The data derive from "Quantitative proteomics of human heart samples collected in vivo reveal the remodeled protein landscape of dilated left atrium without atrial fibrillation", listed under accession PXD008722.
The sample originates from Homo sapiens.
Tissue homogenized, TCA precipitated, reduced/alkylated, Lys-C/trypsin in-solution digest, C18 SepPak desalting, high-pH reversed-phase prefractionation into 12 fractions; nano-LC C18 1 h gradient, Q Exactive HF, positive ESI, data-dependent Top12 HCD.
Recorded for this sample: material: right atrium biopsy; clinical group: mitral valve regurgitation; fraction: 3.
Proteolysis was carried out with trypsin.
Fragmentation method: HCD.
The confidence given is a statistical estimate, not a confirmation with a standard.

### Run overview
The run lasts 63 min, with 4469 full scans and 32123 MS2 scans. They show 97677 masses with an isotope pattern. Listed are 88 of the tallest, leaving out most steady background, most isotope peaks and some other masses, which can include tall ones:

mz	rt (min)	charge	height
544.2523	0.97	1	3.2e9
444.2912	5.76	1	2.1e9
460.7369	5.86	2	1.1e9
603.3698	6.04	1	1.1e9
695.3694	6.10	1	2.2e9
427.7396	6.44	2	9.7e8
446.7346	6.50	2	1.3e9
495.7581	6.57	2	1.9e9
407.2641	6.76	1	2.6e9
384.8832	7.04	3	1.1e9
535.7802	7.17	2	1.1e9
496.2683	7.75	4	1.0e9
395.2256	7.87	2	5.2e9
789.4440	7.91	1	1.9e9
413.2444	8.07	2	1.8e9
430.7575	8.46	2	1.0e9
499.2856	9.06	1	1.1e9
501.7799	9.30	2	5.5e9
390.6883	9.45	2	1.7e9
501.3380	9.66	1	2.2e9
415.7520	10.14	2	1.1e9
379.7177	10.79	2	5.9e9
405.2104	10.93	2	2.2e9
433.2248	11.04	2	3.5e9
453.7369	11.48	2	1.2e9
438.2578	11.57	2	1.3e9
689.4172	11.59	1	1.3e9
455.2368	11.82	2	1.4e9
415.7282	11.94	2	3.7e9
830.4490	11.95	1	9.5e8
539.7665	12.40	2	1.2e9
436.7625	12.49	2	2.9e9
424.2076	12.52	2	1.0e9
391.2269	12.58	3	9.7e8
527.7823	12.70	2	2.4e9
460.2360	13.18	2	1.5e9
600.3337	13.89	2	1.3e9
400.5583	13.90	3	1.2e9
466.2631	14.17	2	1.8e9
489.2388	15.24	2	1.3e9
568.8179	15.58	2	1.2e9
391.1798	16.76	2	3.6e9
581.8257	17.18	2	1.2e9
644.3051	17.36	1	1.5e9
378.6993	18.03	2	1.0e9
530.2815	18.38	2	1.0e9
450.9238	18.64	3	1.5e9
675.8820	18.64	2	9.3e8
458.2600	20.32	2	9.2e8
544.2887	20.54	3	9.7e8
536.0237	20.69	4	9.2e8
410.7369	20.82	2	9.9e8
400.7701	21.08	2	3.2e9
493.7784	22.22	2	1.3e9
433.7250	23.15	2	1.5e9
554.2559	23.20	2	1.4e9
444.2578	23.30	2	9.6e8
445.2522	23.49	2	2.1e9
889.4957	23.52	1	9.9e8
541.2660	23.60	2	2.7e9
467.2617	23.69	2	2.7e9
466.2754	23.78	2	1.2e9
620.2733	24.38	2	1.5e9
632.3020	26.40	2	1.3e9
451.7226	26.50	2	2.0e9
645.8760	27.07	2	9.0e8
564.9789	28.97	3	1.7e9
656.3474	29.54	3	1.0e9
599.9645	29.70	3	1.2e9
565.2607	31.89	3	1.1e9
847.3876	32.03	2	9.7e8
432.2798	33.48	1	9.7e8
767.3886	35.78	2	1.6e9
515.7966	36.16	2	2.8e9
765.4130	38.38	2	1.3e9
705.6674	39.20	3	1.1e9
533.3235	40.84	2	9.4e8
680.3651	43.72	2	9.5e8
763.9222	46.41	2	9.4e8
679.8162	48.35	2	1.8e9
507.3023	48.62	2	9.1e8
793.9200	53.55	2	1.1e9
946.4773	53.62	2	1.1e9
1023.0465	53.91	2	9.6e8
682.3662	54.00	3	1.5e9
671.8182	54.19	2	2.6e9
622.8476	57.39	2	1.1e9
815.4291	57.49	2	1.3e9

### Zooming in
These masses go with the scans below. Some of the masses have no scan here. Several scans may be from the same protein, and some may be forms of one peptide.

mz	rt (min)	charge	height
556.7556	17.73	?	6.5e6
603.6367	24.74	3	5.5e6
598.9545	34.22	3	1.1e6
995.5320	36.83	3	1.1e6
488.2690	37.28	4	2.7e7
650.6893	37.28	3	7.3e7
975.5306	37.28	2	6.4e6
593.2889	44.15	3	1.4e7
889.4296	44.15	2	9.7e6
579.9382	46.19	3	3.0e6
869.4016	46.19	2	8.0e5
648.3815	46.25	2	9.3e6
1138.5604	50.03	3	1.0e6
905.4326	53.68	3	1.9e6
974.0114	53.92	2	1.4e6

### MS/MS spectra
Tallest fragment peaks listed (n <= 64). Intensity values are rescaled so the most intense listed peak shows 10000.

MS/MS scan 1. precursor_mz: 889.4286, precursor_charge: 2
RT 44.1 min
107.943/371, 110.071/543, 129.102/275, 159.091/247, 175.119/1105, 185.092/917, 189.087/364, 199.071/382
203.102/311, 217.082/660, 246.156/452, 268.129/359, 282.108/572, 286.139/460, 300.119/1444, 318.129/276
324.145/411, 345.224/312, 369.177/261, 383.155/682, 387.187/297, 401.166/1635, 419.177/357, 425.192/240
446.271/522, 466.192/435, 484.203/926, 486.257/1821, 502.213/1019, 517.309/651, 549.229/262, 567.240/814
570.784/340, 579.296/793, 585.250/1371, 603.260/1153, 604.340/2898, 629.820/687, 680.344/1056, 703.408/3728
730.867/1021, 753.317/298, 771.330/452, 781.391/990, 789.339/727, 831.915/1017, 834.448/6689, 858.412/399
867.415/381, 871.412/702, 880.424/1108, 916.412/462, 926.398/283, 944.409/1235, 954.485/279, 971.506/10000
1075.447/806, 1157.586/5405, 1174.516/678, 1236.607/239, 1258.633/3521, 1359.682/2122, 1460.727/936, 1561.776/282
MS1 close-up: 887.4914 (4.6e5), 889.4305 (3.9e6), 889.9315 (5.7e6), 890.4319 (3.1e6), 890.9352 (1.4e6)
Peak identities: y1 (175.119), y2 (246.156), y3 (345.224), y4 (446.271), y5 (517.309), y6 (604.340), y7 (703.408), y8 (834.448), y9 (971.506), y9^2 (486.257), y10 (1157.586), y10^2 (579.296), y11 (1258.633), y11^2 (629.820), y12 (1359.682), y12^2 (680.344), y13 (1460.727), y13^2 (730.867), y14 (1561.776), y14^2 (781.391), y15^2 (831.915), b2 (217.082), b3 (318.129), b4 (419.177), b8 (944.409), b9 (1075.447), b10 (1174.516), y9-NH3 (954.485), y10-NH3^2 (570.784), b2-H2O (199.071), b3-H2O (300.119), b4-H2O (401.166), b5-H2O (502.213), b6-H2O (603.260), b7-H2O (789.339), b8-H2O (926.398), a2 (189.087), a8 (916.412), precursor-H2O^2 (880.424), int. TT-H2O (185.092), int. TT (203.102), int. WH (324.145), int. TWH (425.192), imm. H (110.071), imm. W (159.091)
Top hit: DTTTTTWHMVSATVAR, almost certain

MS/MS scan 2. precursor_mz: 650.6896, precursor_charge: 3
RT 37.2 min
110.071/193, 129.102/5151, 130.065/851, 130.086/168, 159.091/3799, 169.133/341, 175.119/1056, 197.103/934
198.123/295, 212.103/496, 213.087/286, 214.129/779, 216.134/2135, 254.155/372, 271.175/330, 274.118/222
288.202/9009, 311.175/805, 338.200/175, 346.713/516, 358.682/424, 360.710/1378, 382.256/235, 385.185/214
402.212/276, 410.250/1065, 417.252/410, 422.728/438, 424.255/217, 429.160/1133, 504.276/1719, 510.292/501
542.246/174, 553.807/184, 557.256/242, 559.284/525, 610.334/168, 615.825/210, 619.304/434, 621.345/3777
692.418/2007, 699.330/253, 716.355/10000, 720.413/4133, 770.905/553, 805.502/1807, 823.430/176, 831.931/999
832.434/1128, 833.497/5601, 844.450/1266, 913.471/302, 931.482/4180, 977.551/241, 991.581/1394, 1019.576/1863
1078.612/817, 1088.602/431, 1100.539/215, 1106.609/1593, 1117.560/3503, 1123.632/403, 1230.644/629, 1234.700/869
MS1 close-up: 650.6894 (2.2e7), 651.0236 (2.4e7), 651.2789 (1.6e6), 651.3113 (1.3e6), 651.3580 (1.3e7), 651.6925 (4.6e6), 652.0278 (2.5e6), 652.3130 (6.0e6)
Peak identities: y1 (175.119), y2 (288.202), y4 (504.276), y5 (619.304), y6 (716.355), y6^2 (358.682), y7 (844.450), y7^2 (422.728), y8 (931.482), y9 (1117.560), y9^2 (559.284), y10 (1230.644), y10^2 (615.825), y13^2 (770.905), b2 (214.129), b4 (410.250), b5^2 (254.155), b6 (621.345), b6^2 (311.175), b7 (720.413), b7^2 (360.710), b8 (833.497), b8^2 (417.252), b9 (1019.576), b9^2 (510.292), b10 (1106.609), b10^2 (553.807), b11 (1234.700), b15^2 (831.931), y2-NH3 (271.175), y6-NH3 (699.330), y8-H2O (913.471), y9-NH3 (1100.539), b2-NH3 (197.103), b10-H2O (1088.602), a4 (382.256), a7 (692.418), a8 (805.502), a9 (991.581), a10 (1078.612), int. SK-H2O (198.123), int. PN (212.103), int. PD (213.087), int. SK (216.134), int. WS (274.118), int. WSK (402.212), int. PNVL (424.255), int. PDTD (429.160), int. PDTDL (542.246), int. PNVLW (610.334), imm. W (159.091), b15^2 M+1 (832.434)
Top hit: GRPVPNVLWSKPDTDLR, almost certain

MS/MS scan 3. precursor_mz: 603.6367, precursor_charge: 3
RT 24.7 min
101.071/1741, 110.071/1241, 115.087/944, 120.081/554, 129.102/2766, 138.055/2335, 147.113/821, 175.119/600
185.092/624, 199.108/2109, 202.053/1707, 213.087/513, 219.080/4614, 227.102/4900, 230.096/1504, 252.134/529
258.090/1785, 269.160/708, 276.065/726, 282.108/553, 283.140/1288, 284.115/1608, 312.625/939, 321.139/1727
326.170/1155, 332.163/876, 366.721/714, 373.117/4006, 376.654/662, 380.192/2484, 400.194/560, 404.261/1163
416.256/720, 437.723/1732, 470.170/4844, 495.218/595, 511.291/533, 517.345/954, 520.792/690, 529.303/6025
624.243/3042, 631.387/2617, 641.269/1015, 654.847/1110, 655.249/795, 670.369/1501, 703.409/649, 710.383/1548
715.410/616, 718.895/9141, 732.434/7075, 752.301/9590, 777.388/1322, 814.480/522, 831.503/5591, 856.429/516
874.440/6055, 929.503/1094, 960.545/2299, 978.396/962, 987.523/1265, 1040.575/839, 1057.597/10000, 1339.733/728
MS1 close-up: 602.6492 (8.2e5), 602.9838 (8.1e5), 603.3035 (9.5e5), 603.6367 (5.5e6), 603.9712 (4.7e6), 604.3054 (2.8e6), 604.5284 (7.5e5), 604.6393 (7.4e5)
Peak identities: y1 (147.113), y3 (404.261), y4 (517.345), y5 (631.387), y6 (732.434), y6^2 (366.721), y7 (831.503), y7^2 (416.256), y8 (960.545), y9 (1057.597), y9^2 (529.303), y12 (1339.733), y12^2 (670.369), y13^2 (718.895), y15^2 (856.429), b2 (258.090), b3 (373.117), b4 (470.170), b6 (624.243), b7 (752.301), b9 (978.396), y1-H2O (129.102), y6-NH3 (715.410), y7-NH3 (814.480), y9-NH3 (1040.575), y9-NH3^2 (520.792), y13-NH3^2 (710.383), a2 (230.096), int. DP-CO (185.092), int. PE-CO (199.108), int. DP (213.087), int. PE (227.102), int. PPG (252.134), int. C(+57.02)D (276.065), int. PGQ (283.140), int. PEV (326.170), int. PPGQ (380.192), imm. Q (101.071)
Top hit: PC(+57.02)DPPGQPEVTNITRK, almost certain

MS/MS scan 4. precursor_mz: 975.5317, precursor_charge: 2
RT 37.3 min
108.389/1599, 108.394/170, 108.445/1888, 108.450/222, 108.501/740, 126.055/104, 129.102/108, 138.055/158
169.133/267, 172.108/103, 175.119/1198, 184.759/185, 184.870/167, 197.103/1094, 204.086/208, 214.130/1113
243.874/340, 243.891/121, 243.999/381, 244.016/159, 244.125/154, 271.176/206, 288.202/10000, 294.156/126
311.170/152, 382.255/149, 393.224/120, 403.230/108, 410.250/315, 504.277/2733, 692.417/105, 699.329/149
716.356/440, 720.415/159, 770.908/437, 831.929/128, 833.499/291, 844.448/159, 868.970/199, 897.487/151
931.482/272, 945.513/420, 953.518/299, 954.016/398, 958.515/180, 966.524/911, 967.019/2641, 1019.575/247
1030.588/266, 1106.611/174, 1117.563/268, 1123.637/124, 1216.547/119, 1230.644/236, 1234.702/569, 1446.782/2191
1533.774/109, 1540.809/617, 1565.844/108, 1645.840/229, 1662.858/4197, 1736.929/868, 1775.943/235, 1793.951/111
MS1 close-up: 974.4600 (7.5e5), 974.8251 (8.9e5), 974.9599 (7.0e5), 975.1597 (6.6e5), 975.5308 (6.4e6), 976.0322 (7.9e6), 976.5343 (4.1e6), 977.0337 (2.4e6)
The same neutral mass as scan 2, at another charge and at about the same time. The peaks in common include that scan's y2, y4, y6, y7, y8, y9, y10 and y13^2.
Peak identities: y1 (175.119), y2 (288.202), y3 (403.230), y4 (504.277), y6 (716.356), y7 (844.448), y8 (931.482), y9 (1117.563), y10 (1230.644), y13 (1540.809), y13^2 (770.908), y15 (1736.929), y15^2 (868.970), b2 (214.130), b4 (410.250), b7 (720.415), b8 (833.499), b9 (1019.575), b10 (1106.611), b11 (1234.702), b13 (1446.782), b15 (1662.858), b15^2 (831.929), b16 (1775.943), y2-NH3 (271.176), y6-NH3 (699.329), b2-NH3 (197.103), b3-NH3 (294.156), b4-NH3 (393.224), b15-NH3 (1645.840), a4 (382.255), a7 (692.417), precursor-H2O^2 (966.524), precursor-NH3^2 (967.019), int. VPN (311.170)
Top hit: GRPVPNVLWSKPDTDLR, almost certain

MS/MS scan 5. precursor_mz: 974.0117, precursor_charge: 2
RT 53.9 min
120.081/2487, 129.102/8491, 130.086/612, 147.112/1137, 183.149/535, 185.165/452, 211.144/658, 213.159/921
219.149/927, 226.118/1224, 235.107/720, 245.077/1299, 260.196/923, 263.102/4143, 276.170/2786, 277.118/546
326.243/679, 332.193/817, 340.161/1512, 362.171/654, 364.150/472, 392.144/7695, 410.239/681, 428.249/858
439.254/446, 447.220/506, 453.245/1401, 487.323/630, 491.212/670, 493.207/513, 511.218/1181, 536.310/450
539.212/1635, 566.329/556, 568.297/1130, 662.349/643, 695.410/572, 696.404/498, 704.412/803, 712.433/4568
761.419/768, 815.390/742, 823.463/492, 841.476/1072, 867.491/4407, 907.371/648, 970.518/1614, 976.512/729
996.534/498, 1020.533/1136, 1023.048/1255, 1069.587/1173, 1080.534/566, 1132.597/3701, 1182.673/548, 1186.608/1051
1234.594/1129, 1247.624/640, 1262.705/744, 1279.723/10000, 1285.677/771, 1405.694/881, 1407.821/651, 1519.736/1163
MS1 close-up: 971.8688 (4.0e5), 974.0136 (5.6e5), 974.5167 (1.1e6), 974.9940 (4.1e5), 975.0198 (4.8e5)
Peak identities: y1 (147.112), y4 (332.193), y5 (447.220), y9 (867.491), y10 (996.534), y11 (1186.608), y12 (1285.677), b6 (662.349), b7 (761.419), b9 (1080.534), y1-H2O (129.102), y1-NH3 (130.086), b2-H2O (226.118), imm. F (120.081)
Top hit: KDSAFLVW(+3.99)EPPIIDGGAK, about even

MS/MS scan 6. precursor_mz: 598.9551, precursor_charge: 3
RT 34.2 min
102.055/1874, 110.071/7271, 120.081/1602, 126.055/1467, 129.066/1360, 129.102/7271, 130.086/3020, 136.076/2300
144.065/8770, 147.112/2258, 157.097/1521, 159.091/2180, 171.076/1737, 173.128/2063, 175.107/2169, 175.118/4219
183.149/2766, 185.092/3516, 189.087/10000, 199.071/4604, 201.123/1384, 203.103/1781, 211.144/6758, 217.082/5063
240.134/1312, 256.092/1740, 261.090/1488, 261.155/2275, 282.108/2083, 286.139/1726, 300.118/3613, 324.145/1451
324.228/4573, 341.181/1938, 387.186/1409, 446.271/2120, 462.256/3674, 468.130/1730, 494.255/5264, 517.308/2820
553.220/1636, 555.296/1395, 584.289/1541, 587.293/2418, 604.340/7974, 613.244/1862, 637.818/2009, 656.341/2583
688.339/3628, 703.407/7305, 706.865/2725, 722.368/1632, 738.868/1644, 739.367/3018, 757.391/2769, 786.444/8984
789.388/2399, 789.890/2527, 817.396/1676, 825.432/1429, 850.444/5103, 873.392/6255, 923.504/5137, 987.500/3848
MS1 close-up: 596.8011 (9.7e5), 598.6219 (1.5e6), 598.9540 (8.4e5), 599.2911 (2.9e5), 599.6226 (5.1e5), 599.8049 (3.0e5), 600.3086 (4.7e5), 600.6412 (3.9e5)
Peak identities: y1 (175.118), y4 (446.271), y5 (517.308), y6 (604.340), y7 (703.407), y8 (850.444), y9 (987.500), y9^2 (494.255), y10^2 (587.293), y11^2 (637.818), y12^2 (688.339), y13^2 (738.868), y14^2 (789.388), b2 (217.082), y8-CH4SO (786.444), y9-CH4SO (923.504), y9-CH4SO^2 (462.256), y10-CH4SO^2 (555.296), y12-CH4SO^2 (656.341), y13-CH4SO^2 (706.865), y14-CH4SO^2 (757.391), b2-H2O (199.071), b3-H2O (300.118), a2 (189.087), int. TV-CO (173.128), int. TT-CO (175.107), int. TT-H2O (185.092), int. TV (201.123), int. TT (203.103), int. WH (324.145), imm. H (110.071), imm. W (159.091), y13^2 M+1 (739.367), y14^2 M+1 (789.890)
Top hit: DTTTTTWHM(+15.99)VSATVAR picked at isotope +1, almost certain

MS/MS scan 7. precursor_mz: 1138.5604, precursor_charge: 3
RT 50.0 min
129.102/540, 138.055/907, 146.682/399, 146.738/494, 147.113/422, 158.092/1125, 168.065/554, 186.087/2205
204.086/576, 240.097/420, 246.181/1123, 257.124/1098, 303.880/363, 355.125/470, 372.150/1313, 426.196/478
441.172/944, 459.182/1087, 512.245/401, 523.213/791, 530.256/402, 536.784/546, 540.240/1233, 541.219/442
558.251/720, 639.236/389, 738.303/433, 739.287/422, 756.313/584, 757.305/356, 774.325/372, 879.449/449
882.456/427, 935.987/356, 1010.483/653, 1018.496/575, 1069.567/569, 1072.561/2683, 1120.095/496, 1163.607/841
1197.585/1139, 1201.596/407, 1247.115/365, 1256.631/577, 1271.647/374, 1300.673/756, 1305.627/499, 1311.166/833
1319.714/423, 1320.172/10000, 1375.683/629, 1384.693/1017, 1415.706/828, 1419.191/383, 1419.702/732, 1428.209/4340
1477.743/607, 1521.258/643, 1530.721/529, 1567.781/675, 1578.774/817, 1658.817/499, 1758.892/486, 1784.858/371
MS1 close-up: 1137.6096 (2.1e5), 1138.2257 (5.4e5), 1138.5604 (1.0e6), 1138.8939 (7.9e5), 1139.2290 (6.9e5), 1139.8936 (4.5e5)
Peak identities: y1 (147.113), y2 (246.181), y9 (1072.561), y9^2 (536.784), y10 (1201.596), y11 (1300.673), y12 (1415.706), y13 (1530.721), y14 (1658.817), y15^2 (879.449), y16^2 (935.987), y19^2 (1069.567), y20^2 (1120.095), y21^2 (1163.607), y23^2 (1271.647), y24^2 (1320.172), y25^2 (1384.693), y26^2 (1428.209), y27^2 (1477.743), y28^2 (1521.258), y29^2 (1578.774), b2 (186.087), b3 (257.124), b4 (372.150), b5 (459.182), b6 (558.251), b8 (774.325), y1-H2O (129.102), y24-H2O^2 (1311.166), y25-H2O^2 (1375.683), y26-NH3^2 (1419.702), b3-NH3 (240.097), b4-NH3 (355.125), b5-H2O (441.172), b6-H2O (540.240), b6-NH3 (541.219), b8-H2O (756.313), b8-NH3 (757.305), a2 (158.092), a6 (530.256)
Top hit: NAADSVSEPSESTGPIIVKDDVEPPRVMMDVK picked at isotope +1, almost certain

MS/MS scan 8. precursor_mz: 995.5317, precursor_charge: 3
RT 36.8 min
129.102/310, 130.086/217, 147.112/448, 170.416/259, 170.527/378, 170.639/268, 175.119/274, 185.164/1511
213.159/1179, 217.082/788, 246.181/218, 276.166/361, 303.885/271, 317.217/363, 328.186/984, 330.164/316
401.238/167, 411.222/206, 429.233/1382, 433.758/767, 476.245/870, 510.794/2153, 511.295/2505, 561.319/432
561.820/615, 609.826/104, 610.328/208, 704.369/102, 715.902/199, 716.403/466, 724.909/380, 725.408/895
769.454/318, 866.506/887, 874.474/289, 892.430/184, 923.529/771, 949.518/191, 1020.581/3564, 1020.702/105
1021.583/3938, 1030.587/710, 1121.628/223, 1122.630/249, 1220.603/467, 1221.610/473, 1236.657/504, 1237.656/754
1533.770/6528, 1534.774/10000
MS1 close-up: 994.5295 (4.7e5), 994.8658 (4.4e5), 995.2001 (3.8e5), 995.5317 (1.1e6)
Peak identities: y1 (147.112), y2 (246.181), y3 (317.217), y7 (769.454), y8 (866.506), y8^2 (433.758), y9 (923.529), y10 (1020.581), y10^2 (510.794), y11 (1121.628), y11^2 (561.319), y12 (1236.657), y14^2 (724.909), y1-H2O (129.102), y1-NH3 (130.086), y12-H2O^2 (609.826), y14-H2O^2 (715.902), a3 (330.164), int. VLD (328.186), int. VLDT (429.233), y10^2 M+1 (511.295), y10 M+1 (1021.583), y11 M+1 (1122.630), y12 M+1 (1237.656)
Top hit: LEN(+0.98)SSGSKSAFVTVKVLDTPGPPQNLAVK, about even; LENSSGSKSAFVTVKVLDTPGPPQNLAVK picked at isotope +1, less likely

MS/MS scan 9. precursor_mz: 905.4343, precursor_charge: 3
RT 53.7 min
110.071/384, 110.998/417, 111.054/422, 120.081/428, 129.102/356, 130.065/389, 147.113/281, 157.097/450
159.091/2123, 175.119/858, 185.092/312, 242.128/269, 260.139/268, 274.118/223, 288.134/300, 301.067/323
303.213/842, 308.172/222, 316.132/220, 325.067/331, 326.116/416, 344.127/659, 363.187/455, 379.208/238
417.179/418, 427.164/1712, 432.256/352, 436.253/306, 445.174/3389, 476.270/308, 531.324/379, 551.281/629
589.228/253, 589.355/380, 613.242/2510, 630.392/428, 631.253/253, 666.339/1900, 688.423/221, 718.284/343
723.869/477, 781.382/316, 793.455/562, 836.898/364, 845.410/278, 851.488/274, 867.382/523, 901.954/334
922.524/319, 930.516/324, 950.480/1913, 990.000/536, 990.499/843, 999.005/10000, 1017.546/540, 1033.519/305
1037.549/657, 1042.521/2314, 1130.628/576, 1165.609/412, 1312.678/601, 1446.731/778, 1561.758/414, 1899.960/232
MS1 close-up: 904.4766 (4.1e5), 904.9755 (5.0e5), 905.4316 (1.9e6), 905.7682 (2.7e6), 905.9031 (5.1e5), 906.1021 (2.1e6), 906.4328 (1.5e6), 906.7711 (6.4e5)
Peak identities: y1 (175.119), y2 (303.213), y3 (432.256), y4 (531.324), y5 (630.392), y6 (793.455), y7 (930.516), y8 (1017.546), y9 (1130.628), y13 (1446.731), y13^2 (723.869), y14 (1561.758), y14^2 (781.382), y15^2 (845.410), y16^2 (901.954), y17 (1899.960), y17^2 (950.480), y18^2 (999.005), y19^2 (1042.521), b3 (344.127), b4 (445.174), b5 (631.253), b6 (718.284), y15-NH3^2 (836.898), y18-H2O^2 (990.000), y18-NH3^2 (990.499), y19-H2O^2 (1033.519), b3-H2O (326.116), b4-H2O (427.164), b5-H2O (613.242), a3 (316.132), a4 (417.179), int. SP-CO (157.097), int. SP (185.092), int. TW-CO (260.139), int. WS (274.118), int. TW (288.134), int. PPLQ (436.253), int. PPLQD (551.281), imm. H (110.071), imm. W (159.091)
Top hit: C(+39.99)SLTWSPPLQDGGSDISHYVVEKR, more likely than not

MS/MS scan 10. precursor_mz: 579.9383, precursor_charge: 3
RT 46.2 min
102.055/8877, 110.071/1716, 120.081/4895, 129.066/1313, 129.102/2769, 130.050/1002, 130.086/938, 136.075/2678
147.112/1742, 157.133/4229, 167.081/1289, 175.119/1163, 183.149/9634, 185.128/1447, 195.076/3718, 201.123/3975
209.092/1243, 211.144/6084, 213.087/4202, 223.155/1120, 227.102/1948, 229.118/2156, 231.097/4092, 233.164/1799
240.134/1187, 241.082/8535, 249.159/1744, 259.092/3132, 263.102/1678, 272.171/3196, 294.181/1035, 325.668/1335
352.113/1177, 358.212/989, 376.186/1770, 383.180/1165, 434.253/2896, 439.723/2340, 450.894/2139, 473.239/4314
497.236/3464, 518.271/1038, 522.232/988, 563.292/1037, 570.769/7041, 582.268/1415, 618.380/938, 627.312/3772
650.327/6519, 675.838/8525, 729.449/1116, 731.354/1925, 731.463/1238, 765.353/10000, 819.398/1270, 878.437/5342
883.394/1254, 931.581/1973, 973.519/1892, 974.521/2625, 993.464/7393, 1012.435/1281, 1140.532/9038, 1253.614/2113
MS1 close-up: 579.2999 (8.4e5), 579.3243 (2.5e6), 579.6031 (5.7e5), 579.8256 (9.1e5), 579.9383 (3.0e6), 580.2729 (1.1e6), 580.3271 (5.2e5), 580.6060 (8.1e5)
Peak identities: y1 (147.112), y3 (434.253), y4 (563.292), y5 (650.327), y5^2 (325.668), y6 (765.353), y6^2 (383.180), y7 (878.437), y7^2 (439.723), y8 (993.464), y8^2 (497.236), y9 (1140.532), y9^2 (570.769), y10 (1253.614), y10^2 (627.312), y11^2 (675.838), y11^3 (450.894), b2 (259.092), y1-H2O (129.102), y1-NH3 (130.086), y12-H2O^2 (731.354), b2-H2O (241.082), a1 (102.055), a2 (231.097), int. PL-CO (183.149), int. DI-CO (201.123), int. EP-H2O (209.092), int. PL (211.144), int. EP (227.102), int. DI (229.118), int. FD (263.102), int. PLF (358.212), int. LFD (376.186), int. PLFD (473.239), imm. F (120.081)
Top hit: EEEPLFDIDSEMRK, almost certain

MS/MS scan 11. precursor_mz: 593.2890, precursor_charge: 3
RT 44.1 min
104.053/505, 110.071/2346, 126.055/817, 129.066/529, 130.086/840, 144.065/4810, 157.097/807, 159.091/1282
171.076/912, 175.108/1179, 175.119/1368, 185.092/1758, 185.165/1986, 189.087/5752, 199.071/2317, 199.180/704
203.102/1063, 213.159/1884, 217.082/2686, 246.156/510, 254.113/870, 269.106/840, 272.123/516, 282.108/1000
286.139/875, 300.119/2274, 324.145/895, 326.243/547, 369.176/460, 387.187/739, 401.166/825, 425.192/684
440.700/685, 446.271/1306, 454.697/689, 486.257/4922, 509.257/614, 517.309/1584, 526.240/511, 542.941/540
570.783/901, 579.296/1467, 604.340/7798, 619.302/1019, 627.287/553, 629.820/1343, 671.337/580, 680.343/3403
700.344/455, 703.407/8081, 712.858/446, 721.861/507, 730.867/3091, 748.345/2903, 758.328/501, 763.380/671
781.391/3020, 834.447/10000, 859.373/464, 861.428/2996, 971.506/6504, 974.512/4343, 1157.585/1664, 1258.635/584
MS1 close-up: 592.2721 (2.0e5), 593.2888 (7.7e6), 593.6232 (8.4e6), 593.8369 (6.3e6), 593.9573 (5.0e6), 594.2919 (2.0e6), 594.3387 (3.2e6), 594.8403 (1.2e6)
Same neutral mass as scan 1, in a different charge state and at about the same time. The peaks in common include scan 1's y9^2, y10, y10^2, y11, y11^2, y12^2, y13^2 and y14^2.
Peak identities: y1 (175.119), y2 (246.156), y4 (446.271), y5 (517.309), y6 (604.340), y7 (703.407), y8 (834.447), y9 (971.506), y9^2 (486.257), y10 (1157.585), y10^2 (579.296), y11 (1258.635), y11^2 (629.820), y12^2 (680.343), y13^2 (730.867), y14^2 (781.391), b2 (217.082), y10-NH3^2 (570.783), y12-H2O^2 (671.337), y13-H2O^2 (721.861), b2-H2O (199.071), b3-H2O (300.119), b4-H2O (401.166), a2 (189.087), int. TT-CO (175.108), int. TT-H2O (185.092), int. TT (203.102), int. HM (269.106), int. WH (324.145), int. TWH (425.192), int. TTWH (526.240), imm. M (104.053), imm. H (110.071), imm. W (159.091)
Top hit: DTTTTTWHMVSATVAR, almost certain

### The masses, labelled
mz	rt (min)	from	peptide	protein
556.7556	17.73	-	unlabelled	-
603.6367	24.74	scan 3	PC(+57.02)DPPGQPEVTNITRK	TTN
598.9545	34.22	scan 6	DTTTTTWHM(+15.99)VSATVAR picked at isotope +1	TTN
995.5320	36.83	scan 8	LEN(+0.98)SSGSKSAFVTVKVLDTPGPPQNLAVK (uncertain)	TTN
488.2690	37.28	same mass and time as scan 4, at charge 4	GRPVPNVLWSKPDTDLR	TTN
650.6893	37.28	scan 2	GRPVPNVLWSKPDTDLR	TTN
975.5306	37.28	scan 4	GRPVPNVLWSKPDTDLR	TTN
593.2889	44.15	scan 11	DTTTTTWHMVSATVAR	TTN
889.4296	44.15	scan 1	DTTTTTWHMVSATVAR	TTN
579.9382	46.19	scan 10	EEEPLFDIDSEMRK	TTN
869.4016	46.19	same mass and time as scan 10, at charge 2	EEEPLFDIDSEMRK	TTN
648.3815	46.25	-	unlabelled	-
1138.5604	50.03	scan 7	NAADSVSEPSESTGPIIVKDDVEPPRVMMDVK picked at isotope +1	TTN
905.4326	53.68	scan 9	C(+39.99)SLTWSPPLQDGGSDISHYVVEKR (uncertain)	TTN, if the peptide is right
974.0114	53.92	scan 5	KDSAFLVW(+3.99)EPPIIDGGAK (only a guess)	TTN, if the peptide is right

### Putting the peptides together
- Scans 1, 2, 3, 4, 6, 7, 8, 10 and 11: 6 peptides of Titin (TTN, Q8WZ42). These scans cover residues 25024-25052, 25373-25388, 26611-26626, 26690-26721, 27108-27121 and 27139-27155 of its 34350 residues. Scans 5 and 9 may belong here too.